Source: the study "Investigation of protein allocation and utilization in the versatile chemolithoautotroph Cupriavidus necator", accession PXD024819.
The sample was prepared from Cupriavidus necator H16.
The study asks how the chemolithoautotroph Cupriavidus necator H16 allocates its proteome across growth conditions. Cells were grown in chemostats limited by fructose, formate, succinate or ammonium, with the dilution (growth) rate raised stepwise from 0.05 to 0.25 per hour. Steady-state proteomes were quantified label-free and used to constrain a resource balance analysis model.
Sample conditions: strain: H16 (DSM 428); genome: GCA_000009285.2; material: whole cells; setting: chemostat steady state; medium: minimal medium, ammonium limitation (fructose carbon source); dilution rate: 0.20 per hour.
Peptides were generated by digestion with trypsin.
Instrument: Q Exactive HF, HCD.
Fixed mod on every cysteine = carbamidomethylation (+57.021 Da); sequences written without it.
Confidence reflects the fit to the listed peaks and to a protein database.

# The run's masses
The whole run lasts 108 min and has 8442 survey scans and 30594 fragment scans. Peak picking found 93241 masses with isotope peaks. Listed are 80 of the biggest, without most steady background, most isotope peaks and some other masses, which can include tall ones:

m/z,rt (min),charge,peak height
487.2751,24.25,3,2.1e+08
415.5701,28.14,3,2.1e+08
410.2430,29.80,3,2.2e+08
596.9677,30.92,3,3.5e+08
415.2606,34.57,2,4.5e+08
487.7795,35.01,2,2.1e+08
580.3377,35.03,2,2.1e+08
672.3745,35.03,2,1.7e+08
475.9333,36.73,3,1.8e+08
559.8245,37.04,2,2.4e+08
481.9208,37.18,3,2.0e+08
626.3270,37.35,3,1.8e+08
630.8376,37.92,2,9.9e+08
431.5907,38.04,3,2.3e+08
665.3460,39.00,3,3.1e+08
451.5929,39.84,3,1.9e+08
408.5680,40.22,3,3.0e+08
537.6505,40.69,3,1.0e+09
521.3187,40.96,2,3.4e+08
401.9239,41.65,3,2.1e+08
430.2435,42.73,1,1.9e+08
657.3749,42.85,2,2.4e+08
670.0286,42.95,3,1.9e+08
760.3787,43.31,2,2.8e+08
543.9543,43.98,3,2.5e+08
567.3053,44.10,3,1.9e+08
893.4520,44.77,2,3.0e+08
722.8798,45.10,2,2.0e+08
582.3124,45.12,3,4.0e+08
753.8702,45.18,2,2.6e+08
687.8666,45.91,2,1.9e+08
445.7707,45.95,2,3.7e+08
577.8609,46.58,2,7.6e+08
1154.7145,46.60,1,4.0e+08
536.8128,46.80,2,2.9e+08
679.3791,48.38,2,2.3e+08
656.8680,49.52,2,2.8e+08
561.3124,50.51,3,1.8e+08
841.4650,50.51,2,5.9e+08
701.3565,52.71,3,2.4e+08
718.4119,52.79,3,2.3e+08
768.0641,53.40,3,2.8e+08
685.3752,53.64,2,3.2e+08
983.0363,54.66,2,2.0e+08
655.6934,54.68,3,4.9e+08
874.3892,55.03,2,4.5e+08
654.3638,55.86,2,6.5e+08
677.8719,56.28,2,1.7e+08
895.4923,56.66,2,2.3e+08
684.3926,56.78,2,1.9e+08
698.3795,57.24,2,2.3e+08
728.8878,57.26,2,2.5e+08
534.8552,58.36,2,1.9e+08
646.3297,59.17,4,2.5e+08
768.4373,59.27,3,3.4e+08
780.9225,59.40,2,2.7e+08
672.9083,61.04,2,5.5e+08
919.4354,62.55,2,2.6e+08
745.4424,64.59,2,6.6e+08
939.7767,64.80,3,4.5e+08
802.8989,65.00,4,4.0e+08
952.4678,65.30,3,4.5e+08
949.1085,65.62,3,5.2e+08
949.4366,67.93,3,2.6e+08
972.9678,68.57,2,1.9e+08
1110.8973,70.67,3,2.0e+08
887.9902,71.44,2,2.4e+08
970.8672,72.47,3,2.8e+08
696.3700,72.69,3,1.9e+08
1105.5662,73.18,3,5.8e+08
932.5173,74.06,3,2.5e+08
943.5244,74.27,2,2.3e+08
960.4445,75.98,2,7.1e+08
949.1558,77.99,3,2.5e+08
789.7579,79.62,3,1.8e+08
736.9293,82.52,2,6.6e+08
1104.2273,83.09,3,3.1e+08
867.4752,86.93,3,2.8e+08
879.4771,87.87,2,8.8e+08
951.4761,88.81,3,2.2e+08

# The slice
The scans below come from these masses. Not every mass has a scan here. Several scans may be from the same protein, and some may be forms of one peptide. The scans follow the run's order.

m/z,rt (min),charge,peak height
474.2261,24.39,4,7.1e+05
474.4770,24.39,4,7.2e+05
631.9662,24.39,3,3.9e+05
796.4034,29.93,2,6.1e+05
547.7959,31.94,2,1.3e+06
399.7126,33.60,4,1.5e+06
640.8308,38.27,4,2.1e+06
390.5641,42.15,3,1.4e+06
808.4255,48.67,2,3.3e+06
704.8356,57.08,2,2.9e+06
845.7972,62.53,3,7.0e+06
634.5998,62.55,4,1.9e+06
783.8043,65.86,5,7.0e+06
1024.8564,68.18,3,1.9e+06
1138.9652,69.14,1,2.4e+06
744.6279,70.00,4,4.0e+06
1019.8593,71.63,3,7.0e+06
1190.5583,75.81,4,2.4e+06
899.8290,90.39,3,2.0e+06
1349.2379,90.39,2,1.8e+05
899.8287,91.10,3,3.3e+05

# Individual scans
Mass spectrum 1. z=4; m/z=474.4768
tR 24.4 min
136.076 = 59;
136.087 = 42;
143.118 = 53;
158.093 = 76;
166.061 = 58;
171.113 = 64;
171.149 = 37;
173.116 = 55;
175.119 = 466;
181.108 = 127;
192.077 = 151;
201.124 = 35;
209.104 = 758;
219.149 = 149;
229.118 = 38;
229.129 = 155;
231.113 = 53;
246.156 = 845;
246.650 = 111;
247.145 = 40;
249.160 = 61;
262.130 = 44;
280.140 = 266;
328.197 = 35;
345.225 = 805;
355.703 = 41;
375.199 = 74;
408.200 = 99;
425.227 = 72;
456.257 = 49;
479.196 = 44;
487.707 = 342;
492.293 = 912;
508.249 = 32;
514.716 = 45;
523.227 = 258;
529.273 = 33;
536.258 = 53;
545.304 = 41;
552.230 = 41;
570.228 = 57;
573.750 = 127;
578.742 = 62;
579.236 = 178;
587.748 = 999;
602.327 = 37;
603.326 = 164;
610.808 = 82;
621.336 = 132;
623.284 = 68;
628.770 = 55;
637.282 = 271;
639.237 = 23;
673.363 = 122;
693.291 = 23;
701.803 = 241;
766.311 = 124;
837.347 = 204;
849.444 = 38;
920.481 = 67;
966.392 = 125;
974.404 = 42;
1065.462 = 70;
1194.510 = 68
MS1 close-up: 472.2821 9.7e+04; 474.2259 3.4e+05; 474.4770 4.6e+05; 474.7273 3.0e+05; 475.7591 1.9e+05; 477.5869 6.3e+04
Suggested sequence: AHAQQDDAHAEVEFVAR isolated at M+1
Estimated probability: 99%
Peak annotations:
136.076 = 59 unassigned;
136.087 = 42 unassigned;
143.118 = 53 internal-VA-CO;
158.093 = 76 y1-NH3;
166.061 = 58 unassigned;
171.113 = 64 internal-VA;
171.149 = 37 unassigned;
173.116 = 55 y3++;
175.119 = 466 y1;
181.108 = 127 a2;
192.077 = 151 unassigned;
201.124 = 35 internal-EV-CO;
209.104 = 758 b2;
219.149 = 149 internal-FV-CO;
229.118 = 38 internal-EV;
229.129 = 155 y2-NH3;
231.113 = 53 unassigned;
246.156 = 845 y2;
246.650 = 111 y4++;
247.145 = 40 internal-FV;
249.160 = 61 unassigned;
262.130 = 44 b3-H2O;
280.140 = 266 b3;
328.197 = 35 y3-NH3;
345.225 = 805 y3;
355.703 = 41 unassigned;
375.199 = 74 unassigned;
408.200 = 99 b4;
425.227 = 72 y7++;
456.257 = 49 unassigned;
479.196 = 44 b9-NH3++;
487.707 = 342 b9++;
492.293 = 912 y4;
508.249 = 32 unassigned;
514.716 = 45 b10-NH3++;
523.227 = 258 b10++;
529.273 = 33 y9++;
536.258 = 53 b5;
545.304 = 41 unassigned;
552.230 = 41 unassigned;
570.228 = 57 unassigned;
573.750 = 127 unassigned;
578.742 = 62 b11-H2O++;
579.236 = 178 b11-NH3++;
587.748 = 999 b11++;
602.327 = 37 unassigned;
603.326 = 164 y5-H2O;
610.808 = 82 unassigned;
621.336 = 132 y5;
623.284 = 68 unassigned;
628.770 = 55 b12-NH3++;
637.282 = 271 b12++;
639.237 = 23 unassigned;
673.363 = 122 unassigned;
693.291 = 23 b13-NH3++;
701.803 = 241 b13++;
766.311 = 124 b7;
837.347 = 204 b8;
849.444 = 38 y7;
920.481 = 67 y8;
966.392 = 125 unassigned;
974.404 = 42 b9;
1065.462 = 70 unassigned;
1194.510 = 68 unassigned

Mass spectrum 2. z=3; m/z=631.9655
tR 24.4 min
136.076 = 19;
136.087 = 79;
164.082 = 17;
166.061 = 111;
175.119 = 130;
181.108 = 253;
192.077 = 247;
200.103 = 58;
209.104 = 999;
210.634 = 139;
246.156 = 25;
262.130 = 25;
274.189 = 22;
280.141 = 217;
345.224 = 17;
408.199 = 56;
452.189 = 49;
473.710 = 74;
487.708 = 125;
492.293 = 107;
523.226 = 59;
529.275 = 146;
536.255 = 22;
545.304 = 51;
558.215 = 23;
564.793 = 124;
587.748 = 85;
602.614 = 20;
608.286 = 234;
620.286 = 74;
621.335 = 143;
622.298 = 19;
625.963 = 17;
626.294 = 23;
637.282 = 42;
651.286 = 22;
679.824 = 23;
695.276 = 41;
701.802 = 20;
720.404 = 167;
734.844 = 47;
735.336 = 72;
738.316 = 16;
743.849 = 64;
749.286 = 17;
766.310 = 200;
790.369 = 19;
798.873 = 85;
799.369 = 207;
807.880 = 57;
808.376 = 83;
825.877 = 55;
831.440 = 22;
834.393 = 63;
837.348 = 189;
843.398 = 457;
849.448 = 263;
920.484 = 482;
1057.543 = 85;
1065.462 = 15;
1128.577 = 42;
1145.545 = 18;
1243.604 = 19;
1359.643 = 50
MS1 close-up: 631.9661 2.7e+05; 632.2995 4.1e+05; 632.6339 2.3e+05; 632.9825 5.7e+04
Suggested sequence: AHAQQDDAHAEVEFVAR
Estimated probability: 99%
Peak annotations:
136.076 = 19 unassigned;
136.087 = 79 unassigned;
164.082 = 17 unassigned;
166.061 = 111 unassigned;
175.119 = 130 y1;
181.108 = 253 a2;
192.077 = 247 unassigned;
200.103 = 58 internal-AQ;
209.104 = 999 b2;
210.634 = 139 unassigned;
246.156 = 25 y2;
262.130 = 25 b3-H2O;
274.189 = 22 unassigned;
280.141 = 217 b3;
345.224 = 17 y3;
408.199 = 56 b4;
452.189 = 49 unassigned;
473.710 = 74 unassigned;
487.708 = 125 b9++;
492.293 = 107 y4;
523.226 = 59 b10++;
529.275 = 146 y9++;
536.255 = 22 b5;
545.304 = 51 unassigned;
558.215 = 23 unassigned;
564.793 = 124 y10++;
587.748 = 85 b11++;
602.614 = 20 unassigned;
608.286 = 234 y16+++;
620.286 = 74 unassigned;
621.335 = 143 y5;
622.298 = 19 unassigned;
625.963 = 17 prec-H2O+++;
626.294 = 23 prec-NH3+++;
637.282 = 42 b12++;
651.286 = 22 b6;
679.824 = 23 y12++;
695.276 = 41 unassigned;
701.802 = 20 b13++;
720.404 = 167 y6;
734.844 = 47 y13-H2O++;
735.336 = 72 y13-NH3++;
738.316 = 16 a7;
743.849 = 64 y13++;
749.286 = 17 b7-NH3;
766.310 = 200 b7;
790.369 = 19 unassigned;
798.873 = 85 y14-H2O++;
799.369 = 207 y14-NH3++;
807.880 = 57 y14++;
808.376 = 83 y14++ iso1;
825.877 = 55 unassigned;
831.440 = 22 y7-H2O;
834.393 = 63 y15-H2O++;
837.348 = 189 b8;
843.398 = 457 y15++;
849.448 = 263 y7;
920.484 = 482 y8;
1057.543 = 85 y9;
1065.462 = 15 unassigned;
1128.577 = 42 y10;
1145.545 = 18 unassigned;
1243.604 = 19 y11;
1359.643 = 50 unassigned

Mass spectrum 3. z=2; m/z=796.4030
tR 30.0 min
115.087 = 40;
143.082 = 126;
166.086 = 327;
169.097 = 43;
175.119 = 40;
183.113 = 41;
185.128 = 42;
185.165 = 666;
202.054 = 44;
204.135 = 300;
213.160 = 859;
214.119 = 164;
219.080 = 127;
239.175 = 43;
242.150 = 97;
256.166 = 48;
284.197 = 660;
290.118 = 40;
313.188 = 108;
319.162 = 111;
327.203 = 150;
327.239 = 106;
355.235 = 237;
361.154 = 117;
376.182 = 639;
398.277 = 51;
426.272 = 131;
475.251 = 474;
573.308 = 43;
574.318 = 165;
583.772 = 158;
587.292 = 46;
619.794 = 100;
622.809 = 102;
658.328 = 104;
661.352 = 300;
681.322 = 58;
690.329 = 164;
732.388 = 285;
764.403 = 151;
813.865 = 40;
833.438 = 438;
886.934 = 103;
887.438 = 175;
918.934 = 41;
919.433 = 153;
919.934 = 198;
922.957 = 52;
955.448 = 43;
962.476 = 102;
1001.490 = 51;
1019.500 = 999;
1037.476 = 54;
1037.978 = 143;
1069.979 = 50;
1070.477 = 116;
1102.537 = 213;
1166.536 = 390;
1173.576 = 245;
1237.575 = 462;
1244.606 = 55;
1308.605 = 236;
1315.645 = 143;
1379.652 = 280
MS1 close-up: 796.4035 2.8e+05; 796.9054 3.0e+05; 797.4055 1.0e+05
Suggested sequence: LVAAAM[Oxidation]GETASVVGDGK
Estimated probability: 99%
Peak annotations:
115.087 = 40 internal-AA-CO;
143.082 = 126 internal-AA;
166.086 = 327 unassigned;
169.097 = 43 unassigned;
175.119 = 40 unassigned;
183.113 = 41 unassigned;
185.128 = 42 unassigned;
185.165 = 666 a2;
202.054 = 44 unassigned;
204.135 = 300 y2;
213.160 = 859 b2;
214.119 = 164 internal-AAA;
219.080 = 127 internal-AM[Oxidation];
239.175 = 43 unassigned;
242.150 = 97 internal-VAA;
256.166 = 48 internal-VVG;
284.197 = 660 b3;
290.118 = 40 internal-AAM[Oxidation];
313.188 = 108 internal-VAAA;
319.162 = 111 y3;
327.203 = 150 unassigned;
327.239 = 106 a4;
355.235 = 237 b4;
361.154 = 117 internal-AAAM[Oxidation];
376.182 = 639 y4;
398.277 = 51 a5;
426.272 = 131 b5;
475.251 = 474 y5;
573.308 = 43 b6;
574.318 = 165 y6;
583.772 = 158 y12++;
587.292 = 46 unassigned;
619.794 = 100 unassigned;
622.809 = 102 unassigned;
658.328 = 104 y15-CH4SO++;
661.352 = 300 y7;
681.322 = 58 y15-H2O++;
690.329 = 164 y15++;
732.388 = 285 y8;
764.403 = 151 prec-CH4SO++;
813.865 = 40 unassigned;
833.438 = 438 y9;
886.934 = 103 unassigned;
887.438 = 175 unassigned;
918.934 = 41 unassigned;
919.433 = 153 unassigned;
919.934 = 198 unassigned;
922.957 = 52 unassigned;
955.448 = 43 unassigned;
962.476 = 102 y10;
1001.490 = 51 y11-H2O;
1019.500 = 999 y11;
1037.476 = 54 unassigned;
1037.978 = 143 unassigned;
1069.979 = 50 unassigned;
1070.477 = 116 unassigned;
1102.537 = 213 y12-CH4SO;
1166.536 = 390 y12;
1173.576 = 245 y13-CH4SO;
1237.575 = 462 y13;
1244.606 = 55 y14-CH4SO;
1308.605 = 236 y14;
1315.645 = 143 y15-CH4SO;
1379.652 = 280 y15

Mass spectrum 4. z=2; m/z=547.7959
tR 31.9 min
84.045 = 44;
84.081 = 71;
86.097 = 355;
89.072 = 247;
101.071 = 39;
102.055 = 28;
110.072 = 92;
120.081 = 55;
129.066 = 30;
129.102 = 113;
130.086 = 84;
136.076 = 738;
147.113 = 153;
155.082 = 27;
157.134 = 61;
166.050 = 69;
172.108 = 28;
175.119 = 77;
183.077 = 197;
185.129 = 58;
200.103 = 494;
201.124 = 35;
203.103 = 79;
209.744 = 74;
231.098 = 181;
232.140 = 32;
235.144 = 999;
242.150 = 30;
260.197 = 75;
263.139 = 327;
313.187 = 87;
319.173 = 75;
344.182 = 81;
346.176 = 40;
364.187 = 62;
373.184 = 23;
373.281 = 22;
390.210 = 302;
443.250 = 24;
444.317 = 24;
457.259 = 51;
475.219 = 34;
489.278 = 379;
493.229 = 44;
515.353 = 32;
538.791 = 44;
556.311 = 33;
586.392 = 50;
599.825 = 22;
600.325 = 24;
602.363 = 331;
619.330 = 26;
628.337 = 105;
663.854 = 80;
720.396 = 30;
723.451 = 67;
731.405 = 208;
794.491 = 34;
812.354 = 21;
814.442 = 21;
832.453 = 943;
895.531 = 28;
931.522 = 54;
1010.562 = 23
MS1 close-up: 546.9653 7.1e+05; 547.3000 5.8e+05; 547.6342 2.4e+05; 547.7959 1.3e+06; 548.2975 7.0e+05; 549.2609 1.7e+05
Suggested sequence: YVTELVASGR
Estimated probability: 99%
Peak annotations:
84.045 = 44 imm(E-H2O);
84.081 = 71 unassigned;
86.097 = 355 imm(L/I);
89.072 = 247 unassigned;
101.071 = 39 unassigned;
102.055 = 28 imm(E);
110.072 = 92 unassigned;
120.081 = 55 unassigned;
129.066 = 30 unassigned;
129.102 = 113 unassigned;
130.086 = 84 unassigned;
136.076 = 738 imm(Y);
147.113 = 153 unassigned;
155.082 = 27 unassigned;
157.134 = 61 unassigned;
166.050 = 69 unassigned;
172.108 = 28 unassigned;
175.119 = 77 y1;
183.077 = 197 unassigned;
185.129 = 58 unassigned;
200.103 = 494 unassigned;
201.124 = 35 internal-VT;
203.103 = 79 internal-TE-CO;
209.744 = 74 unassigned;
231.098 = 181 internal-TE;
232.140 = 32 y2;
235.144 = 999 a2;
242.150 = 30 unassigned;
260.197 = 75 unassigned;
263.139 = 327 b2;
313.187 = 87 unassigned;
319.173 = 75 y3;
344.182 = 81 internal-TEL;
346.176 = 40 b3-H2O;
364.187 = 62 b3;
373.184 = 23 y4-NH3;
373.281 = 22 unassigned;
390.210 = 302 y4;
443.250 = 24 internal-VTEL;
444.317 = 24 unassigned;
457.259 = 51 y9-H2O++;
475.219 = 34 b4-H2O;
489.278 = 379 y5;
493.229 = 44 b4;
515.353 = 32 unassigned;
538.791 = 44 prec-H2O++;
556.311 = 33 unassigned;
586.392 = 50 unassigned;
599.825 = 22 unassigned;
600.325 = 24 unassigned;
602.363 = 331 y6;
619.330 = 26 unassigned;
628.337 = 105 unassigned;
663.854 = 80 unassigned;
720.396 = 30 unassigned;
723.451 = 67 unassigned;
731.405 = 208 y7;
794.491 = 34 unassigned;
812.354 = 21 unassigned;
814.442 = 21 y8-H2O;
832.453 = 943 y8;
895.531 = 28 unassigned;
931.522 = 54 y9;
1010.562 = 23 unassigned

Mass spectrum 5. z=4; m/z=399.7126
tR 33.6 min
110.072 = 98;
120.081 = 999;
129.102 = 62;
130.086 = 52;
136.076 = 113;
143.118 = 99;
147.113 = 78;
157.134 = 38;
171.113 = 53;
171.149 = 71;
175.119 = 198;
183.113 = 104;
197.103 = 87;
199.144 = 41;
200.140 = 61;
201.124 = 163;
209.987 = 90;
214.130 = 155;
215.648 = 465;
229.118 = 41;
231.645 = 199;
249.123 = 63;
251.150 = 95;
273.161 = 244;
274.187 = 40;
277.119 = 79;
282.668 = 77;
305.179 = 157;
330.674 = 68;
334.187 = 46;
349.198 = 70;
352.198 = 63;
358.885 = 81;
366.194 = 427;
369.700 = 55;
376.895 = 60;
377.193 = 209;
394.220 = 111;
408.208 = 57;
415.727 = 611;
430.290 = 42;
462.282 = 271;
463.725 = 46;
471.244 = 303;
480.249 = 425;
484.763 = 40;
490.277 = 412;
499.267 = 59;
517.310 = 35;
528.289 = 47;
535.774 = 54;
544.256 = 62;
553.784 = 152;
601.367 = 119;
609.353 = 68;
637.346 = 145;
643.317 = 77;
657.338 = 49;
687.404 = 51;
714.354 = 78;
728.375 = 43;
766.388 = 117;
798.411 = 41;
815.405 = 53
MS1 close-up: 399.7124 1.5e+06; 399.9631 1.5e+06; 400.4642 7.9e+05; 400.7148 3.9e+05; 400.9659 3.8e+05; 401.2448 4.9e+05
Suggested sequence: GRYIFEVADDVRR
Estimated probability: 99%
Peak annotations:
110.072 = 98 unassigned;
120.081 = 999 imm(F);
129.102 = 62 unassigned;
130.086 = 52 unassigned;
136.076 = 113 imm(Y);
143.118 = 99 internal-VA-CO;
147.113 = 78 unassigned;
157.134 = 38 unassigned;
171.113 = 53 internal-VA;
171.149 = 71 unassigned;
175.119 = 198 y1;
183.113 = 104 unassigned;
197.103 = 87 b2-NH3;
199.144 = 41 unassigned;
200.140 = 61 unassigned;
201.124 = 163 internal-EV-CO;
209.987 = 90 unassigned;
214.130 = 155 b2;
215.648 = 465 y3++;
229.118 = 41 internal-EV;
231.645 = 199 unassigned;
249.123 = 63 internal-FE-CO;
251.150 = 95 unassigned;
273.161 = 244 y4++;
274.187 = 40 unassigned;
277.119 = 79 internal-FE;
282.668 = 77 unassigned;
305.179 = 157 unassigned;
330.674 = 68 y5++;
334.187 = 46 unassigned;
349.198 = 70 a3;
352.198 = 63 unassigned;
358.885 = 81 unassigned;
366.194 = 427 y6++;
369.700 = 55 unassigned;
376.895 = 60 unassigned;
377.193 = 209 b3;
394.220 = 111 unassigned;
408.208 = 57 unassigned;
415.727 = 611 y7++;
430.290 = 42 y3;
462.282 = 271 a4;
463.725 = 46 unassigned;
471.244 = 303 y8-H2O++;
480.249 = 425 y8++;
484.763 = 40 unassigned;
490.277 = 412 b4;
499.267 = 59 unassigned;
517.310 = 35 unassigned;
528.289 = 47 y4-NH3;
535.774 = 54 unassigned;
544.256 = 62 unassigned;
553.784 = 152 y9++;
601.367 = 119 unassigned;
609.353 = 68 a5;
637.346 = 145 b5;
643.317 = 77 y5-NH3;
657.338 = 49 unassigned;
687.404 = 51 unassigned;
714.354 = 78 y6-NH3;
728.375 = 43 unassigned;
766.388 = 117 b6;
798.411 = 41 unassigned;
815.405 = 53 unassigned
Probably mixed in: IHTFIATSALHMEK [z=4] - y1 147.11 | b2 251.15 | b3 352.20 | b4 499.27 | y4 544.26 | y5 657.34 | y6 728.38 | y7 815.41

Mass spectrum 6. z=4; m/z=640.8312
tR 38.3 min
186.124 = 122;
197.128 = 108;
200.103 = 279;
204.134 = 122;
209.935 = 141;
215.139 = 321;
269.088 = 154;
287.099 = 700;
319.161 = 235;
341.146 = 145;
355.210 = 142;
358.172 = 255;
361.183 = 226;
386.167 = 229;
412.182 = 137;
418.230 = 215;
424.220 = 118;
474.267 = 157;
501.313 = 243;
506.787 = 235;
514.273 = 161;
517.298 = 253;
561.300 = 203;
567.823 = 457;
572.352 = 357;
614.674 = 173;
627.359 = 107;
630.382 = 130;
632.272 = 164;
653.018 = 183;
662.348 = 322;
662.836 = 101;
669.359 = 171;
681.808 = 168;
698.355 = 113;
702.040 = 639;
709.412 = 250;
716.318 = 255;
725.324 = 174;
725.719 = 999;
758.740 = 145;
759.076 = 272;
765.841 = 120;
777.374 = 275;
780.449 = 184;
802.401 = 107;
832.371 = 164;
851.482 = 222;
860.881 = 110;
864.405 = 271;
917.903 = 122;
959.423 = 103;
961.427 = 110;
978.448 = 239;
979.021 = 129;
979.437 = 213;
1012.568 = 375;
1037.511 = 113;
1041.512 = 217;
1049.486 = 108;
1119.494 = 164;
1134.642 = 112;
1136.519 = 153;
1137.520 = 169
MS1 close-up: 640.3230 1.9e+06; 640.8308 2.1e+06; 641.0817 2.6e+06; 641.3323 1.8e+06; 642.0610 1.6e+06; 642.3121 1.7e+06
Suggested sequence: N[Deamidated]GNVAFDVTDRVHPSVAAHAALAAR
Estimated probability: 70%
Alternatives: NGN[Deamidated]VAFDVTDRVHPSVAAHAALAAR [15%]
The fragments leave the site open.
Peak annotations for the first candidate:
186.124 = 122 unassigned;
197.128 = 108 unassigned;
200.103 = 279 unassigned;
204.134 = 122 unassigned;
209.935 = 141 unassigned;
215.139 = 321 unassigned;
269.088 = 154 b3-H2O;
287.099 = 700 b3;
319.161 = 235 unassigned;
341.146 = 145 unassigned;
355.210 = 142 y7++;
358.172 = 255 a4;
361.183 = 226 unassigned;
386.167 = 229 b4;
412.182 = 137 unassigned;
418.230 = 215 unassigned;
424.220 = 118 unassigned;
474.267 = 157 unassigned;
501.313 = 243 y5;
506.787 = 235 unassigned;
514.273 = 161 unassigned;
517.298 = 253 unassigned;
561.300 = 203 unassigned;
567.823 = 457 y12++;
572.352 = 357 y6;
614.674 = 173 y18+++;
627.359 = 107 unassigned;
630.382 = 130 unassigned;
632.272 = 164 unassigned;
653.018 = 183 y19+++;
662.348 = 322 unassigned;
662.836 = 101 unassigned;
669.359 = 171 unassigned;
681.808 = 168 unassigned;
698.355 = 113 unassigned;
702.040 = 639 y20+++;
709.412 = 250 y7;
716.318 = 255 unassigned;
725.324 = 174 unassigned;
725.719 = 999 y21+++;
758.740 = 145 y22+++;
759.076 = 272 y22+++ iso1;
765.841 = 120 unassigned;
777.374 = 275 unassigned;
780.449 = 184 y8;
802.401 = 107 unassigned;
832.371 = 164 unassigned;
851.482 = 222 y9;
860.881 = 110 unassigned;
864.405 = 271 unassigned;
917.903 = 122 unassigned;
959.423 = 103 unassigned;
961.427 = 110 unassigned;
978.448 = 239 unassigned;
979.021 = 129 y19++;
979.437 = 213 unassigned;
1012.568 = 375 unassigned;
1037.511 = 113 unassigned;
1041.512 = 217 unassigned;
1049.486 = 108 unassigned;
1119.494 = 164 unassigned;
1134.642 = 112 y12;
1136.519 = 153 unassigned;
1137.520 = 169 unassigned

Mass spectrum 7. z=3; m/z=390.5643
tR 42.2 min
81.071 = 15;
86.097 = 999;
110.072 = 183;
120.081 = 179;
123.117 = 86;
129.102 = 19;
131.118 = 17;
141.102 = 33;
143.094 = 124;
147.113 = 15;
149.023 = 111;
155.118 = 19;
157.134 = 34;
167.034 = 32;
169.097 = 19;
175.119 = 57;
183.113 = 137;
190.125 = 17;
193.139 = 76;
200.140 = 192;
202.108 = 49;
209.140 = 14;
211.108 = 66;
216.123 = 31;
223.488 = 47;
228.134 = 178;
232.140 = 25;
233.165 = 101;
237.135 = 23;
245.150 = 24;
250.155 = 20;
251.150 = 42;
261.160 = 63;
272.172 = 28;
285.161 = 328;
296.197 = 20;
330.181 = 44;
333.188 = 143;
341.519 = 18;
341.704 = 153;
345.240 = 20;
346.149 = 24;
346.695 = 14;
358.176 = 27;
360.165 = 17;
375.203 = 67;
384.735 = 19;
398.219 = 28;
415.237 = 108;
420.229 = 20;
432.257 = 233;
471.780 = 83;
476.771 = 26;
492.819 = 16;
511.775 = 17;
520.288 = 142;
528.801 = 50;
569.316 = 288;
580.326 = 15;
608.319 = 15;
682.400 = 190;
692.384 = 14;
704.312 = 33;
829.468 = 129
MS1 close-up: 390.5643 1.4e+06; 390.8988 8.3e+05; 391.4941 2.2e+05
Suggested sequence: LNLFLHVTGR
Estimated probability: 99%
Peak annotations:
81.071 = 15 unassigned;
86.097 = 999 imm(L/I);
110.072 = 183 imm(H);
120.081 = 179 imm(F);
123.117 = 86 unassigned;
129.102 = 19 unassigned;
131.118 = 17 unassigned;
141.102 = 33 unassigned;
143.094 = 124 unassigned;
147.113 = 15 unassigned;
149.023 = 111 unassigned;
155.118 = 19 unassigned;
157.134 = 34 unassigned;
167.034 = 32 unassigned;
169.097 = 19 unassigned;
175.119 = 57 y1;
183.113 = 137 unassigned;
190.125 = 17 unassigned;
193.139 = 76 unassigned;
200.140 = 192 a2;
202.108 = 49 unassigned;
209.140 = 14 internal-HV-CO;
211.108 = 66 b2-NH3;
216.123 = 31 unassigned;
223.488 = 47 unassigned;
228.134 = 178 b2;
232.140 = 25 y2;
233.165 = 101 internal-LF-CO;
237.135 = 23 internal-HV;
245.150 = 24 unassigned;
250.155 = 20 unassigned;
251.150 = 42 internal-LH;
261.160 = 63 internal-LF;
272.172 = 28 unassigned;
285.161 = 328 y5++;
296.197 = 20 unassigned;
330.181 = 44 unassigned;
333.188 = 143 y3;
341.519 = 18 unassigned;
341.704 = 153 y6++;
345.240 = 20 unassigned;
346.149 = 24 unassigned;
346.695 = 14 unassigned;
358.176 = 27 unassigned;
360.165 = 17 unassigned;
375.203 = 67 internal-NLF;
384.735 = 19 unassigned;
398.219 = 28 internal-FLH;
415.237 = 108 y7++;
420.229 = 20 unassigned;
432.257 = 233 y4;
471.780 = 83 y8++;
476.771 = 26 unassigned;
492.819 = 16 unassigned;
511.775 = 17 unassigned;
520.288 = 142 y9-NH3++;
528.801 = 50 y9++;
569.316 = 288 y5;
580.326 = 15 unassigned;
608.319 = 15 unassigned;
682.400 = 190 y6;
692.384 = 14 unassigned;
704.312 = 33 unassigned;
829.468 = 129 y7

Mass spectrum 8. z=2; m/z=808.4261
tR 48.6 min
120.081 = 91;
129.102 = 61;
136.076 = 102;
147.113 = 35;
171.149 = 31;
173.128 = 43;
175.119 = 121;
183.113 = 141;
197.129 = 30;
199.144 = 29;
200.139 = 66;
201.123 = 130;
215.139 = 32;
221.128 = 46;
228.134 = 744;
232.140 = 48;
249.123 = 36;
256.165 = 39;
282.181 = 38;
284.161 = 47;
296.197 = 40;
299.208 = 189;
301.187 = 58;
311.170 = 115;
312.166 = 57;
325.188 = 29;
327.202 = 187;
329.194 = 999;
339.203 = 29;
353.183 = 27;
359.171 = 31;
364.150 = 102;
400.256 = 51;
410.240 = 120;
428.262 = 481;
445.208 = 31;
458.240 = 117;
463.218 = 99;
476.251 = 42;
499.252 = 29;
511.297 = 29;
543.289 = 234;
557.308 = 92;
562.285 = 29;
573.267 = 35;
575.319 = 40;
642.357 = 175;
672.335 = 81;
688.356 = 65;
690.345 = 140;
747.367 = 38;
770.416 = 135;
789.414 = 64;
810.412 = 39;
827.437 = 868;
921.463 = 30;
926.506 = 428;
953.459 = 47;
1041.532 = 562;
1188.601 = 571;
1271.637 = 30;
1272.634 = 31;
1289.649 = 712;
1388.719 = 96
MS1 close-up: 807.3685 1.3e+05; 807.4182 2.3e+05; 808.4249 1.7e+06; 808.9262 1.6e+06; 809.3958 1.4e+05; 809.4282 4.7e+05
Suggested sequence: AGVVTFDVGQVDVPGR
Estimated probability: 99%
Peak annotations:
120.081 = 91 imm(F);
129.102 = 61 unassigned;
136.076 = 102 unassigned;
147.113 = 35 unassigned;
171.149 = 31 internal-VV-CO;
173.128 = 43 internal-VT-CO;
175.119 = 121 y1;
183.113 = 141 internal-VT-H2O;
197.129 = 30 internal-VP;
199.144 = 29 internal-VV;
200.139 = 66 a3;
201.123 = 130 internal-VT;
215.139 = 32 unassigned;
221.128 = 46 internal-TF-CO;
228.134 = 744 b3;
232.140 = 48 y2;
249.123 = 36 internal-TF;
256.165 = 39 internal-GVV;
282.181 = 38 unassigned;
284.161 = 47 unassigned;
296.197 = 40 unassigned;
299.208 = 189 a4;
301.187 = 58 unassigned;
311.170 = 115 unassigned;
312.166 = 57 y3-NH3;
325.188 = 29 unassigned;
327.202 = 187 b4;
329.194 = 999 y3;
339.203 = 29 unassigned;
353.183 = 27 unassigned;
359.171 = 31 unassigned;
364.150 = 102 internal-TFD;
400.256 = 51 unassigned;
410.240 = 120 b5-H2O;
428.262 = 481 y4;
445.208 = 31 unassigned;
458.240 = 117 unassigned;
463.218 = 99 internal-VTFD;
476.251 = 42 unassigned;
499.252 = 29 unassigned;
511.297 = 29 unassigned;
543.289 = 234 y5;
557.308 = 92 b6-H2O;
562.285 = 29 unassigned;
573.267 = 35 unassigned;
575.319 = 40 b6;
642.357 = 175 y6;
672.335 = 81 b7-H2O;
688.356 = 65 unassigned;
690.345 = 140 b7;
747.367 = 38 unassigned;
770.416 = 135 y7;
789.414 = 64 b8;
810.412 = 39 y8-NH3;
827.437 = 868 y8;
921.463 = 30 unassigned;
926.506 = 428 y9;
953.459 = 47 unassigned;
1041.532 = 562 y10;
1188.601 = 571 unassigned;
1271.637 = 30 y12-H2O;
1272.634 = 31 y12-H2O iso1;
1289.649 = 712 y12;
1388.719 = 96 y13

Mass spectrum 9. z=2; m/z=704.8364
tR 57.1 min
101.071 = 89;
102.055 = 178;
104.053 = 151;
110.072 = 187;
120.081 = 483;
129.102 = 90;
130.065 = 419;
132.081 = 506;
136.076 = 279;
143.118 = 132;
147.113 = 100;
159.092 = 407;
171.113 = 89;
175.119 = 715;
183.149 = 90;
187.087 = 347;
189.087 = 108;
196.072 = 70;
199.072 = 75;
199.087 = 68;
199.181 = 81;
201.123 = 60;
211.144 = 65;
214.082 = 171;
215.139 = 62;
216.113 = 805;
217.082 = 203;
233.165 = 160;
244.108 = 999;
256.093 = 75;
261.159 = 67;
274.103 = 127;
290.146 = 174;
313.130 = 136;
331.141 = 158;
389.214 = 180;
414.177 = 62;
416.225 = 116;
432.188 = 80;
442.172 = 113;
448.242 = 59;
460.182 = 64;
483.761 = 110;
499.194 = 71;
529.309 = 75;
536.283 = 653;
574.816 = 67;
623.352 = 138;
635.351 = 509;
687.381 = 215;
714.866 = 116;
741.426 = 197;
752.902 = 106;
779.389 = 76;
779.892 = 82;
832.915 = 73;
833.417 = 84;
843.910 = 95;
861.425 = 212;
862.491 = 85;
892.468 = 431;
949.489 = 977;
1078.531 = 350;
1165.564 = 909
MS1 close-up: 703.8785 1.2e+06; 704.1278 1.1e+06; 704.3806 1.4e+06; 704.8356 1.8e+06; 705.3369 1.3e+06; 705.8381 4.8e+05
Suggested sequence: GWSEGWAVFVDR
Estimated probability: 99%
Peak annotations:
101.071 = 89 unassigned;
102.055 = 178 imm(E);
104.053 = 151 unassigned;
110.072 = 187 unassigned;
120.081 = 483 imm(F);
129.102 = 90 unassigned;
130.065 = 419 unassigned;
132.081 = 506 unassigned;
136.076 = 279 unassigned;
143.118 = 132 internal-AV-CO;
147.113 = 100 unassigned;
159.092 = 407 imm(W);
171.113 = 89 internal-AV;
175.119 = 715 y1;
183.149 = 90 unassigned;
187.087 = 347 unassigned;
189.087 = 108 internal-SE-CO;
196.072 = 70 unassigned;
199.072 = 75 internal-SE-H2O;
199.087 = 68 unassigned;
199.181 = 81 unassigned;
201.123 = 60 unassigned;
211.144 = 65 unassigned;
214.082 = 171 unassigned;
215.139 = 62 unassigned;
216.113 = 805 a2;
217.082 = 203 internal-SE;
233.165 = 160 unassigned;
244.108 = 999 b2;
256.093 = 75 internal-SEG-H2O;
261.159 = 67 unassigned;
274.103 = 127 internal-SEG;
290.146 = 174 y2;
313.130 = 136 b3-H2O;
331.141 = 158 b3;
389.214 = 180 y3;
414.177 = 62 unassigned;
416.225 = 116 unassigned;
432.188 = 80 a4;
442.172 = 113 b4-H2O;
448.242 = 59 unassigned;
460.182 = 64 b4;
483.761 = 110 unassigned;
499.194 = 71 b5-H2O;
529.309 = 75 unassigned;
536.283 = 653 y4;
574.816 = 67 unassigned;
623.352 = 138 unassigned;
635.351 = 509 y5;
687.381 = 215 unassigned;
714.866 = 116 unassigned;
741.426 = 197 unassigned;
752.902 = 106 unassigned;
779.389 = 76 unassigned;
779.892 = 82 unassigned;
832.915 = 73 unassigned;
833.417 = 84 unassigned;
843.910 = 95 unassigned;
861.425 = 212 unassigned;
862.491 = 85 unassigned;
892.468 = 431 y7;
949.489 = 977 y8;
1078.531 = 350 y9;
1165.564 = 909 y10

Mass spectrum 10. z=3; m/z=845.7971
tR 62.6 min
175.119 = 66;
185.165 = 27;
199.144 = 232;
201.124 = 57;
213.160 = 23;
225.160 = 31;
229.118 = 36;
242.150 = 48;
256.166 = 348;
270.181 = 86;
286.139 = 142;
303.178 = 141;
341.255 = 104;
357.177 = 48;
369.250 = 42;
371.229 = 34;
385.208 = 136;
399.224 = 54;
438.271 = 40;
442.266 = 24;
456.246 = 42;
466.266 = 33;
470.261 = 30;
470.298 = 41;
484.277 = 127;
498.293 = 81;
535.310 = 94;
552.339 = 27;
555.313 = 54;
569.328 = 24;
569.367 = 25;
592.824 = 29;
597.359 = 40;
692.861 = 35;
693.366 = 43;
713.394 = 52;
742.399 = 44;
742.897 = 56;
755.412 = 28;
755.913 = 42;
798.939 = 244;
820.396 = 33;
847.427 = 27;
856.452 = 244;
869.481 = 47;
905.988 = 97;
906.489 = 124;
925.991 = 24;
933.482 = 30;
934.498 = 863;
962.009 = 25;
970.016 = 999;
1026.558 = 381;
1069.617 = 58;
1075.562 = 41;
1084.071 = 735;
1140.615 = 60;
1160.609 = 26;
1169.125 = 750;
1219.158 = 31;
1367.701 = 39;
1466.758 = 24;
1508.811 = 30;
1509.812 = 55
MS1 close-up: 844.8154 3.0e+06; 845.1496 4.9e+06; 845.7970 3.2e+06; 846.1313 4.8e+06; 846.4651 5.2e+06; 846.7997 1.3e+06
Suggested sequence: VVGLDIAGVDLVAEDISRPLAEQR
Estimated probability: 99%
Peak annotations:
175.119 = 66 y1;
185.165 = 27 internal-LV-CO;
199.144 = 232 b2;
201.124 = 57 internal-IS;
213.160 = 23 internal-LV;
225.160 = 31 unassigned;
229.118 = 36 internal-LD;
242.150 = 48 internal-IAG;
256.166 = 348 b3;
270.181 = 86 internal-VGL;
286.139 = 142 internal-GLD;
303.178 = 141 y2;
341.255 = 104 a4;
357.177 = 48 internal-DIAG;
369.250 = 42 b4;
371.229 = 34 unassigned;
385.208 = 136 internal-VGLD;
399.224 = 54 internal-GLDI;
438.271 = 40 unassigned;
442.266 = 24 unassigned;
456.246 = 42 unassigned;
466.266 = 33 b5-H2O;
470.261 = 30 unassigned;
470.298 = 41 unassigned;
484.277 = 127 b5;
498.293 = 81 unassigned;
535.310 = 94 y9++;
552.339 = 27 unassigned;
555.313 = 54 unassigned;
569.328 = 24 unassigned;
569.367 = 25 a6;
592.824 = 29 y10++;
597.359 = 40 b6;
692.861 = 35 y12++;
693.366 = 43 y12++ iso1;
713.394 = 52 y6;
742.399 = 44 y13++;
742.897 = 56 y13++ iso1;
755.412 = 28 unassigned;
755.913 = 42 unassigned;
798.939 = 244 y14++;
820.396 = 33 unassigned;
847.427 = 27 unassigned;
856.452 = 244 y15++;
869.481 = 47 unassigned;
905.988 = 97 y16++;
906.489 = 124 y16++ iso1;
925.991 = 24 y17-NH3++;
933.482 = 30 unassigned;
934.498 = 863 y17++;
962.009 = 25 unassigned;
970.016 = 999 y18++;
1026.558 = 381 y19++;
1069.617 = 58 y9;
1075.562 = 41 y20-NH3++;
1084.071 = 735 y20++;
1140.615 = 60 y21++;
1160.609 = 26 y22-NH3++;
1169.125 = 750 y22++;
1219.158 = 31 unassigned;
1367.701 = 39 y12-NH3;
1466.758 = 24 unassigned;
1508.811 = 30 unassigned;
1509.812 = 55 unassigned

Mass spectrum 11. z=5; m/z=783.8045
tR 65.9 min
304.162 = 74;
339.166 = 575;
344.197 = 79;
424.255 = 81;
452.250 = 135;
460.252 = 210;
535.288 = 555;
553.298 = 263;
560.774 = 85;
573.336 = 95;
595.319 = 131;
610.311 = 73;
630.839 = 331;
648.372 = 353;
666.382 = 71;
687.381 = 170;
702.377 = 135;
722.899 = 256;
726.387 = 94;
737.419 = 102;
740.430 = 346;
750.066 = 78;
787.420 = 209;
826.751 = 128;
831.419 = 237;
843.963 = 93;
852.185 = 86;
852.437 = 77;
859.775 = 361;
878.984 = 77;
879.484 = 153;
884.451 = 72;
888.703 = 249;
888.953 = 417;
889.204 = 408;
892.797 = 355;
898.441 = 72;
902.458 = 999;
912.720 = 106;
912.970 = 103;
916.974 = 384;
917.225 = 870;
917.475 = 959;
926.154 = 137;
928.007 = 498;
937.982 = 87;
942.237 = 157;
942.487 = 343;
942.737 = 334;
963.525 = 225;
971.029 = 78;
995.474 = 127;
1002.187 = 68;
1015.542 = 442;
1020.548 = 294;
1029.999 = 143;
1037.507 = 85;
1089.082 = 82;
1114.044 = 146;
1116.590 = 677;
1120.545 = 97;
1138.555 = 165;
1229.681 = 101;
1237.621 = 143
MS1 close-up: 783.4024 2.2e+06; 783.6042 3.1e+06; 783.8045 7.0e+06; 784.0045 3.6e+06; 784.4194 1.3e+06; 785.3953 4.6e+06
Suggested sequence: FTLFERN[Deamidated]GATVVVDDAHNAPALEALATALERFPAER isolated at M+2
Estimated probability: 90%
Peak annotations:
304.162 = 74 y2;
339.166 = 575 unassigned;
344.197 = 79 b3-H2O;
424.255 = 81 unassigned;
452.250 = 135 unassigned;
460.252 = 210 unassigned;
535.288 = 555 unassigned;
553.298 = 263 unassigned;
560.774 = 85 b10-H2O++;
573.336 = 95 unassigned;
595.319 = 131 y10++;
610.311 = 73 b11-H2O++;
630.839 = 331 y11++;
648.372 = 353 unassigned;
666.382 = 71 unassigned;
687.381 = 170 y12++;
702.377 = 135 unassigned;
722.899 = 256 y13++;
726.387 = 94 y20+++;
737.419 = 102 unassigned;
740.430 = 346 unassigned;
750.066 = 78 y21+++;
787.420 = 209 y14++;
826.751 = 128 y23+++;
831.419 = 237 unassigned;
843.963 = 93 y15++;
852.185 = 86 unassigned;
852.437 = 77 unassigned;
859.775 = 361 y24+++;
878.984 = 77 unassigned;
879.484 = 153 y16++;
884.451 = 72 unassigned;
888.703 = 249 unassigned;
888.953 = 417 unassigned;
889.204 = 408 unassigned;
892.797 = 355 y25+++;
898.441 = 72 unassigned;
902.458 = 999 unassigned;
912.720 = 106 unassigned;
912.970 = 103 unassigned;
916.974 = 384 unassigned;
917.225 = 870 unassigned;
917.475 = 959 unassigned;
926.154 = 137 unassigned;
928.007 = 498 y17++;
937.982 = 87 unassigned;
942.237 = 157 unassigned;
942.487 = 343 unassigned;
942.737 = 334 unassigned;
963.525 = 225 y18++;
971.029 = 78 unassigned;
995.474 = 127 unassigned;
1002.187 = 68 y29+++;
1015.542 = 442 unassigned;
1020.548 = 294 y19++;
1029.999 = 143 b19++;
1037.507 = 85 b9;
1089.082 = 82 y20++;
1114.044 = 146 b21++;
1116.590 = 677 unassigned;
1120.545 = 97 b10-H2O;
1138.555 = 165 b10;
1229.681 = 101 unassigned;
1237.621 = 143 b11

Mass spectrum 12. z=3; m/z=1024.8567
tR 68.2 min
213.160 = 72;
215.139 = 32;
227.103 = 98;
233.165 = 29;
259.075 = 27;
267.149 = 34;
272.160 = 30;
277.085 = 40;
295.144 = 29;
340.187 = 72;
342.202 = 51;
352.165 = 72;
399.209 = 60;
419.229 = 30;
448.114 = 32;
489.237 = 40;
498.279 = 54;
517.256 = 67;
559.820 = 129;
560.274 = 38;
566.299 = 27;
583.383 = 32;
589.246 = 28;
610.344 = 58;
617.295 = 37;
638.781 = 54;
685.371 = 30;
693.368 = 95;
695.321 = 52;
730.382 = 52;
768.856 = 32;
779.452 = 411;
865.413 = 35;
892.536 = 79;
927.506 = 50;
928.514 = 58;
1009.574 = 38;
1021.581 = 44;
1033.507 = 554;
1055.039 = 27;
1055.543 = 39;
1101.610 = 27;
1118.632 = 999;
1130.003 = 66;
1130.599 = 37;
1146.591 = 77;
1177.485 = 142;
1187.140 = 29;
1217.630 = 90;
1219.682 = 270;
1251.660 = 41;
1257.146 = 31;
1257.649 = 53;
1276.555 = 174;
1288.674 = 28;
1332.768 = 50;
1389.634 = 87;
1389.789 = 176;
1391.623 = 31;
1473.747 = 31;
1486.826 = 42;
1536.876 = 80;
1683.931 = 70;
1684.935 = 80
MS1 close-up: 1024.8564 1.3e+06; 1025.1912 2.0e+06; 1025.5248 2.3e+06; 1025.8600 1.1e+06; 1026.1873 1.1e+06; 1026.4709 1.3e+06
Suggested sequence: LVEM[Oxidation]AGLCDGDVIFFGLTPELPAIVSHR
Estimated probability: 99%
Peak annotations:
213.160 = 72 b2;
215.139 = 32 internal-LT;
227.103 = 98 internal-PE;
233.165 = 29 unassigned;
259.075 = 27 internal-EM[Oxidation]-H2O;
267.149 = 34 internal-FF-CO;
272.160 = 30 internal-GLT;
277.085 = 40 internal-EM[Oxidation];
295.144 = 29 internal-FF;
340.187 = 72 internal-PEL;
342.202 = 51 b3;
352.165 = 72 internal-FFG;
399.209 = 60 y3;
419.229 = 30 internal-FGLT;
448.114 = 32 internal-CDGD;
489.237 = 40 b4;
498.279 = 54 y4;
517.256 = 67 unassigned;
559.820 = 129 y10++;
560.274 = 38 b5;
566.299 = 27 unassigned;
583.383 = 32 unassigned;
589.246 = 28 unassigned;
610.344 = 58 y11++;
617.295 = 37 b6;
638.781 = 54 unassigned;
685.371 = 30 unassigned;
693.368 = 95 unassigned;
695.321 = 52 unassigned;
730.382 = 52 b7;
768.856 = 32 unassigned;
779.452 = 411 y7;
865.413 = 35 unassigned;
892.536 = 79 y8;
927.506 = 50 unassigned;
928.514 = 58 unassigned;
1009.574 = 38 unassigned;
1021.581 = 44 y9;
1033.507 = 554 unassigned;
1055.039 = 27 unassigned;
1055.543 = 39 unassigned;
1101.610 = 27 y10-NH3;
1118.632 = 999 y10;
1130.003 = 66 unassigned;
1130.599 = 37 unassigned;
1146.591 = 77 unassigned;
1177.485 = 142 b11;
1187.140 = 29 unassigned;
1217.630 = 90 unassigned;
1219.682 = 270 y11;
1251.660 = 41 unassigned;
1257.146 = 31 y23++;
1257.649 = 53 y23++ iso1;
1276.555 = 174 b12;
1288.674 = 28 unassigned;
1332.768 = 50 y12;
1389.634 = 87 b13;
1389.789 = 176 y13;
1391.623 = 31 unassigned;
1473.747 = 31 unassigned;
1486.826 = 42 unassigned;
1536.876 = 80 unassigned;
1683.931 = 70 y15;
1684.935 = 80 y15 iso1

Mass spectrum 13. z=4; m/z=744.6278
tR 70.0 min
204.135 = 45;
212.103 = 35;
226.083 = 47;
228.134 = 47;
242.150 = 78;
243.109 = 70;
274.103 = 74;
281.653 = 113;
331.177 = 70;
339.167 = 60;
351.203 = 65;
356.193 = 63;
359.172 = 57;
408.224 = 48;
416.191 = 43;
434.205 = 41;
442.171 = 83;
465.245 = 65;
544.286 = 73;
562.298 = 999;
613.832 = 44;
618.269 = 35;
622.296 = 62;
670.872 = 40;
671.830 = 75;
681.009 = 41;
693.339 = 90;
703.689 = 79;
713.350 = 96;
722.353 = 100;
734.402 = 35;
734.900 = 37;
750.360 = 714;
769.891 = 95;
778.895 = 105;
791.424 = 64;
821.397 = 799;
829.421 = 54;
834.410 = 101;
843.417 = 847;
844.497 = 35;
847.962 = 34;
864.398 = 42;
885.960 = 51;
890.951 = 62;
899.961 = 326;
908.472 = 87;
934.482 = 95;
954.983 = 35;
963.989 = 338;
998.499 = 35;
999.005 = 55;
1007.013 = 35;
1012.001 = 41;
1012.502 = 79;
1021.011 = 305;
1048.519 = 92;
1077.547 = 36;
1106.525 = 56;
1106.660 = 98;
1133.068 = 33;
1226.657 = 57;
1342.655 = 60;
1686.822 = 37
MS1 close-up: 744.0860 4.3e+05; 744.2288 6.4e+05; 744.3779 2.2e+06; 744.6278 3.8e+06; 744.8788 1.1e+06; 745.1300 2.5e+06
Suggested sequence: DGTWPGHILEHVTLELQNLAGMPGGFGK isolated at M+1
Estimated probability: 99%
Peak annotations:
204.135 = 45 y2;
212.103 = 35 internal-PGG;
226.083 = 47 unassigned;
228.134 = 47 internal-NL;
242.150 = 78 internal-LQ;
243.109 = 70 internal-QN;
274.103 = 74 b3;
281.653 = 113 y6++;
331.177 = 70 unassigned;
339.167 = 60 unassigned;
351.203 = 65 y3;
356.193 = 63 internal-LQN;
359.172 = 57 internal-PGGF;
408.224 = 48 y4;
416.191 = 43 internal-PGGFG;
434.205 = 41 unassigned;
442.171 = 83 b4-H2O;
465.245 = 65 y5;
544.286 = 73 unassigned;
562.298 = 999 y6;
613.832 = 44 unassigned;
618.269 = 35 unassigned;
622.296 = 62 b11++;
670.872 = 40 unassigned;
671.830 = 75 b12++;
681.009 = 41 b18+++;
693.339 = 90 y7;
703.689 = 79 unassigned;
713.350 = 96 b13-H2O++;
722.353 = 100 b13++;
734.402 = 35 unassigned;
734.900 = 37 unassigned;
750.360 = 714 y8;
769.891 = 95 b14-H2O++;
778.895 = 105 b14++;
791.424 = 64 unassigned;
821.397 = 799 y9;
829.421 = 54 unassigned;
834.410 = 101 b15-H2O++;
843.417 = 847 b15++;
844.497 = 35 unassigned;
847.962 = 34 unassigned;
864.398 = 42 b8;
885.960 = 51 unassigned;
890.951 = 62 b16-H2O++;
899.961 = 326 b16++;
908.472 = 87 unassigned;
934.482 = 95 y10;
954.983 = 35 b17-H2O++;
963.989 = 338 b17++;
998.499 = 35 unassigned;
999.005 = 55 unassigned;
1007.013 = 35 unassigned;
1012.001 = 41 b18-H2O++;
1012.502 = 79 b18-NH3++;
1021.011 = 305 b18++;
1048.519 = 92 y11;
1077.547 = 36 b19++;
1106.525 = 56 b10;
1106.660 = 98 unassigned;
1133.068 = 33 b21-NH3++;
1226.657 = 57 unassigned;
1342.655 = 60 b12;
1686.822 = 37 unassigned

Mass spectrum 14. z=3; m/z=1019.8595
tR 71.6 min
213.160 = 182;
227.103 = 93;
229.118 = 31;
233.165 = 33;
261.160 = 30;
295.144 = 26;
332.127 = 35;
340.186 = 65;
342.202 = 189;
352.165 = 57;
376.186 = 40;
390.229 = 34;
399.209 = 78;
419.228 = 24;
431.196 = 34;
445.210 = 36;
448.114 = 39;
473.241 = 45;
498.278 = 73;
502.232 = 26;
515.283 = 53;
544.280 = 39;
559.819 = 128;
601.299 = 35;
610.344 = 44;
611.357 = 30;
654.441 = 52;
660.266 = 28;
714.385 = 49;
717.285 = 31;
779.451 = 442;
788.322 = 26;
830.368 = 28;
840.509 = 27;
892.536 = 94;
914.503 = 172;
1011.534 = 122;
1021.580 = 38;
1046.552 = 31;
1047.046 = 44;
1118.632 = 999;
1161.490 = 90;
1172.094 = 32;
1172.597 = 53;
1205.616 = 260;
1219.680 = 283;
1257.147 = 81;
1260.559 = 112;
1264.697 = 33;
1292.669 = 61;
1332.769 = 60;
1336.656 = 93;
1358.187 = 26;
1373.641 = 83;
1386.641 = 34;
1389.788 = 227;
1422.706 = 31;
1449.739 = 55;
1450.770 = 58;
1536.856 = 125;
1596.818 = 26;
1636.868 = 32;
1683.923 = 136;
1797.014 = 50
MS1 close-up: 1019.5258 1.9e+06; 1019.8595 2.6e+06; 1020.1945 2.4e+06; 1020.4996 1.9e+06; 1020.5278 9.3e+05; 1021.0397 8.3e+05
Suggested sequence: LVEMAGLCDGDVIFFGLTPELPAIVSHR isolated at M+1
Estimated probability: 99%
Peak annotations:
213.160 = 182 b2;
227.103 = 93 internal-PE;
229.118 = 31 internal-VE;
233.165 = 33 internal-IF-CO;
261.160 = 30 internal-IF;
295.144 = 26 internal-FF;
332.127 = 35 internal-EMA;
340.186 = 65 internal-PEL;
342.202 = 189 b3;
352.165 = 57 internal-FFG;
376.186 = 40 unassigned;
390.229 = 34 y7++;
399.209 = 78 y3;
419.228 = 24 internal-FGLT;
431.196 = 34 internal-VEMA;
445.210 = 36 unassigned;
448.114 = 39 internal-CDGD;
473.241 = 45 b4;
498.278 = 73 y4;
502.232 = 26 unassigned;
515.283 = 53 unassigned;
544.280 = 39 b5;
559.819 = 128 y10++;
601.299 = 35 b6;
610.344 = 44 y11++;
611.357 = 30 y5;
654.441 = 52 unassigned;
660.266 = 28 unassigned;
714.385 = 49 b7;
717.285 = 31 unassigned;
779.451 = 442 y7;
788.322 = 26 unassigned;
830.368 = 28 unassigned;
840.509 = 27 unassigned;
892.536 = 94 y8;
914.503 = 172 unassigned;
1011.534 = 122 unassigned;
1021.580 = 38 y9;
1046.552 = 31 unassigned;
1047.046 = 44 unassigned;
1118.632 = 999 y10;
1161.490 = 90 b11;
1172.094 = 32 y21++;
1172.597 = 53 y21++ iso1;
1205.616 = 260 unassigned;
1219.680 = 283 y11;
1257.147 = 81 y23++;
1260.559 = 112 b12;
1264.697 = 33 unassigned;
1292.669 = 61 y24++;
1332.769 = 60 y12;
1336.656 = 93 unassigned;
1358.187 = 26 y25++;
1373.641 = 83 b13;
1386.641 = 34 unassigned;
1389.788 = 227 y13;
1422.706 = 31 y26++;
1449.739 = 55 unassigned;
1450.770 = 58 unassigned;
1536.856 = 125 y14;
1596.818 = 26 unassigned;
1636.868 = 32 unassigned;
1683.923 = 136 y15;
1797.014 = 50 y16

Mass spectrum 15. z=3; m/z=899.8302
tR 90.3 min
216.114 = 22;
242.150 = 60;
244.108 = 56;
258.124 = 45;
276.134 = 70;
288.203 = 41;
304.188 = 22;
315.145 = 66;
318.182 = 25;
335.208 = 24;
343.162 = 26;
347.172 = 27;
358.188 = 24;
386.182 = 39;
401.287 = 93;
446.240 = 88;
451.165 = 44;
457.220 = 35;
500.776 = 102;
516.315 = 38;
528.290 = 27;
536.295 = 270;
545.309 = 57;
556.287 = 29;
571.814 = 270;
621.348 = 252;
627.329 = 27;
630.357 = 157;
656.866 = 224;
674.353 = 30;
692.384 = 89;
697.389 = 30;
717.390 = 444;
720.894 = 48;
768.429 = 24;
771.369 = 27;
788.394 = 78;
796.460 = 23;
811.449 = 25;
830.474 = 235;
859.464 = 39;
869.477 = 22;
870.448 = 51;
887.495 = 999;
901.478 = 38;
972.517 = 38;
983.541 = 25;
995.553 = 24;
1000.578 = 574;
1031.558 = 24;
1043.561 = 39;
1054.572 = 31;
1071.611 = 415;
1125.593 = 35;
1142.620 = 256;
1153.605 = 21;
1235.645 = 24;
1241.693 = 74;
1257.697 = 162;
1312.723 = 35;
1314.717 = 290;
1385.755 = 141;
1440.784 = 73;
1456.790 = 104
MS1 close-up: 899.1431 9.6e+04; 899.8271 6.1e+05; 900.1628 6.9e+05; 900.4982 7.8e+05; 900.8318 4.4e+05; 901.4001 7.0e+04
Suggested sequence: VAFQVENVLAAVAAGWALGISNDLIR
Estimated probability: 99%
Peak annotations:
216.114 = 22 internal-GW-CO;
242.150 = 60 internal-AAV;
244.108 = 56 internal-GW;
258.124 = 45 internal-WA;
276.134 = 70 internal-FQ;
288.203 = 41 y2;
304.188 = 22 unassigned;
315.145 = 66 internal-AGW;
318.182 = 25 b3;
335.208 = 24 unassigned;
343.162 = 26 internal-VEN;
347.172 = 27 internal-AFQ;
358.188 = 24 unassigned;
386.182 = 39 internal-AAGW;
401.287 = 93 y3;
446.240 = 88 b4;
451.165 = 44 unassigned;
457.220 = 35 unassigned;
500.776 = 102 unassigned;
516.315 = 38 y4;
528.290 = 27 unassigned;
536.295 = 270 unassigned;
545.309 = 57 b5;
556.287 = 29 unassigned;
571.814 = 270 unassigned;
621.348 = 252 unassigned;
627.329 = 27 unassigned;
630.357 = 157 y5;
656.866 = 224 unassigned;
674.353 = 30 b6;
692.384 = 89 unassigned;
697.389 = 30 unassigned;
717.390 = 444 y6;
720.894 = 48 unassigned;
768.429 = 24 unassigned;
771.369 = 27 b7-NH3;
788.394 = 78 b7;
796.460 = 23 unassigned;
811.449 = 25 unassigned;
830.474 = 235 y7;
859.464 = 39 unassigned;
869.477 = 22 y8-H2O;
870.448 = 51 unassigned;
887.495 = 999 y8;
901.478 = 38 unassigned;
972.517 = 38 unassigned;
983.541 = 25 unassigned;
995.553 = 24 unassigned;
1000.578 = 574 y9;
1031.558 = 24 unassigned;
1043.561 = 39 unassigned;
1054.572 = 31 unassigned;
1071.611 = 415 y10;
1125.593 = 35 b11-NH3;
1142.620 = 256 b11;
1153.605 = 21 unassigned;
1235.645 = 24 unassigned;
1241.693 = 74 b12;
1257.697 = 162 y11;
1312.723 = 35 b13;
1314.717 = 290 y12;
1385.755 = 141 y13;
1440.784 = 73 b15;
1456.790 = 104 y14

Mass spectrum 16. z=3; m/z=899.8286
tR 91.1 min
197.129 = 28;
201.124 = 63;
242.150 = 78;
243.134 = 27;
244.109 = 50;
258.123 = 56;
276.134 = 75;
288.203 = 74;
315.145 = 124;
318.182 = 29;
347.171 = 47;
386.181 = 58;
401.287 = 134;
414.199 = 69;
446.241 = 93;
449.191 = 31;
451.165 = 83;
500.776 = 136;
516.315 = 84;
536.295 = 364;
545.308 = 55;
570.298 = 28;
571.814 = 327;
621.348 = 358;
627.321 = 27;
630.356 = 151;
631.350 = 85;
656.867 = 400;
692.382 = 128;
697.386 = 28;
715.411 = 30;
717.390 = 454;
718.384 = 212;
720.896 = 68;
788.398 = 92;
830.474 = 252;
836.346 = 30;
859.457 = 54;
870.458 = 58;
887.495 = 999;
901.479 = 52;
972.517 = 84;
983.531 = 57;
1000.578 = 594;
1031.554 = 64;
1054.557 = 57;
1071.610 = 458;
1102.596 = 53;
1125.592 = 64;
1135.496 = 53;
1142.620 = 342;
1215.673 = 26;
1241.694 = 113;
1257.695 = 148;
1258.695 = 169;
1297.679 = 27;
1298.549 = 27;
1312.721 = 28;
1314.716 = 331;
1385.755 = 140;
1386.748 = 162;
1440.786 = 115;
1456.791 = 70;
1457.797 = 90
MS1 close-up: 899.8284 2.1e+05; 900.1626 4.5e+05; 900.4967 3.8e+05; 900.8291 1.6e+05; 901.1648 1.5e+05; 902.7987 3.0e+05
Same precursor as scan 15. The peaks in common include that scan's y7, y8, y9, y10, y11, y12, y13 and y14.
Suggested sequence: VAFQVENVLAAVAAGWALGISNDLIR
Estimated probability: 98%
Peak annotations:
197.129 = 28 unassigned;
201.124 = 63 internal-IS;
242.150 = 78 internal-AAV;
243.134 = 27 unassigned;
244.109 = 50 internal-GW;
258.123 = 56 internal-WA;
276.134 = 75 internal-FQ;
288.203 = 74 y2;
315.145 = 124 internal-AGW;
318.182 = 29 b3;
347.171 = 47 internal-AFQ;
386.181 = 58 internal-AAGW;
401.287 = 134 y3;
414.199 = 69 unassigned;
446.241 = 93 b4;
449.191 = 31 unassigned;
451.165 = 83 unassigned;
500.776 = 136 unassigned;
516.315 = 84 y4;
536.295 = 364 unassigned;
545.308 = 55 b5;
570.298 = 28 unassigned;
571.814 = 327 unassigned;
621.348 = 358 unassigned;
627.321 = 27 unassigned;
630.356 = 151 y5;
631.350 = 85 unassigned;
656.867 = 400 unassigned;
692.382 = 128 unassigned;
697.386 = 28 unassigned;
715.411 = 30 unassigned;
717.390 = 454 y6;
718.384 = 212 unassigned;
720.896 = 68 unassigned;
788.398 = 92 b7;
830.474 = 252 y7;
836.346 = 30 unassigned;
859.457 = 54 unassigned;
870.458 = 58 unassigned;
887.495 = 999 y8;
901.479 = 52 unassigned;
972.517 = 84 unassigned;
983.531 = 57 unassigned;
1000.578 = 594 y9;
1031.554 = 64 unassigned;
1054.557 = 57 b10-NH3;
1071.610 = 458 y10;
1102.596 = 53 unassigned;
1125.592 = 64 b11-NH3;
1135.496 = 53 unassigned;
1142.620 = 342 b11;
1215.673 = 26 unassigned;
1241.694 = 113 b12;
1257.695 = 148 y11;
1258.695 = 169 y11 iso1;
1297.679 = 27 y12-NH3;
1298.549 = 27 unassigned;
1312.721 = 28 b13;
1314.716 = 331 y12;
1385.755 = 140 y13;
1386.748 = 162 y13 iso1;
1440.786 = 115 b15;
1456.791 = 70 y14;
1457.797 = 90 y14 iso1

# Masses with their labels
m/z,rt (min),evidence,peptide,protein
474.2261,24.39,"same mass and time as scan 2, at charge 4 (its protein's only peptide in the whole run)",AHAQQDDAHAEVEFVAR,UPF0225 protein H16_A0175 (Q0KF94) (rests on one peptide)
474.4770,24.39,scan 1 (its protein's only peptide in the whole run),AHAQQDDAHAEVEFVAR isolated at M+1,UPF0225 protein H16_A0175 (Q0KF94) (rests on one peptide)
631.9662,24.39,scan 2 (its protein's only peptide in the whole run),AHAQQDDAHAEVEFVAR,UPF0225 protein H16_A0175 (Q0KF94) (rests on one peptide)
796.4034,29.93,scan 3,LVAAAM[Oxidation]GETASVVGDGK,cphA'
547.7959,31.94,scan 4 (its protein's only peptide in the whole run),YVTELVASGR,PHG171 (rests on one peptide)
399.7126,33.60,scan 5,GRYIFEVADDVRR,PHG304
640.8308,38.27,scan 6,N[Deamidated]GNVAFDVTDRVHPSVAAHAALAAR (site uncertain),cphA'
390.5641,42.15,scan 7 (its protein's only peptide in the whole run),LNLFLHVTGR,ispE (rests on one peptide)
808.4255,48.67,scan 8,AGVVTFDVGQVDVPGR,cphA'
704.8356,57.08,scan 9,GWSEGWAVFVDR,PHG304
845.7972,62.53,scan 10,VVGLDIAGVDLVAEDISRPLAEQR,cphA'
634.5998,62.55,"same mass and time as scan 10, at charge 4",VVGLDIAGVDLVAEDISRPLAEQR,cphA'
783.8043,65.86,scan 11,FTLFERN[Deamidated]GATVVVDDAHNAPALEALATALERFPAER isolated at M+2,cphA'
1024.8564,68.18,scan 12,LVEM[Oxidation]AGLCDGDVIFFGLTPELPAIVSHR,cphA'
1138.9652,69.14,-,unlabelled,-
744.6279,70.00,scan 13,DGTWPGHILEHVTLELQNLAGMPGGFGK isolated at M+1,cphA'
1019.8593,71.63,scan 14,LVEMAGLCDGDVIFFGLTPELPAIVSHR isolated at M+1,cphA'
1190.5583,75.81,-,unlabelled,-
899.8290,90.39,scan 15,VAFQVENVLAAVAAGWALGISNDLIR,cphA'
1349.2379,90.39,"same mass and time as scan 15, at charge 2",VAFQVENVLAAVAAGWALGISNDLIR,cphA'
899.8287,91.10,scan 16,VAFQVENVLAAVAAGWALGISNDLIR,cphA'

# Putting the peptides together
- Scans 3, 6, 8, 10, 11, 12, 13, 14, 15 and 16: 8 peptides of Cyanophycin synthetase (cphA', Q0KDJ9). These scans cover residues 76-103, 314-330, 390-438, 620-647 and 686-763 of its 877 residues.
- Scans 5 and 9: 2 peptides of Uncharacterized protein (PHG304, Q7WX38). These scans cover residues 19-31 and 81-92 of its 134 residues.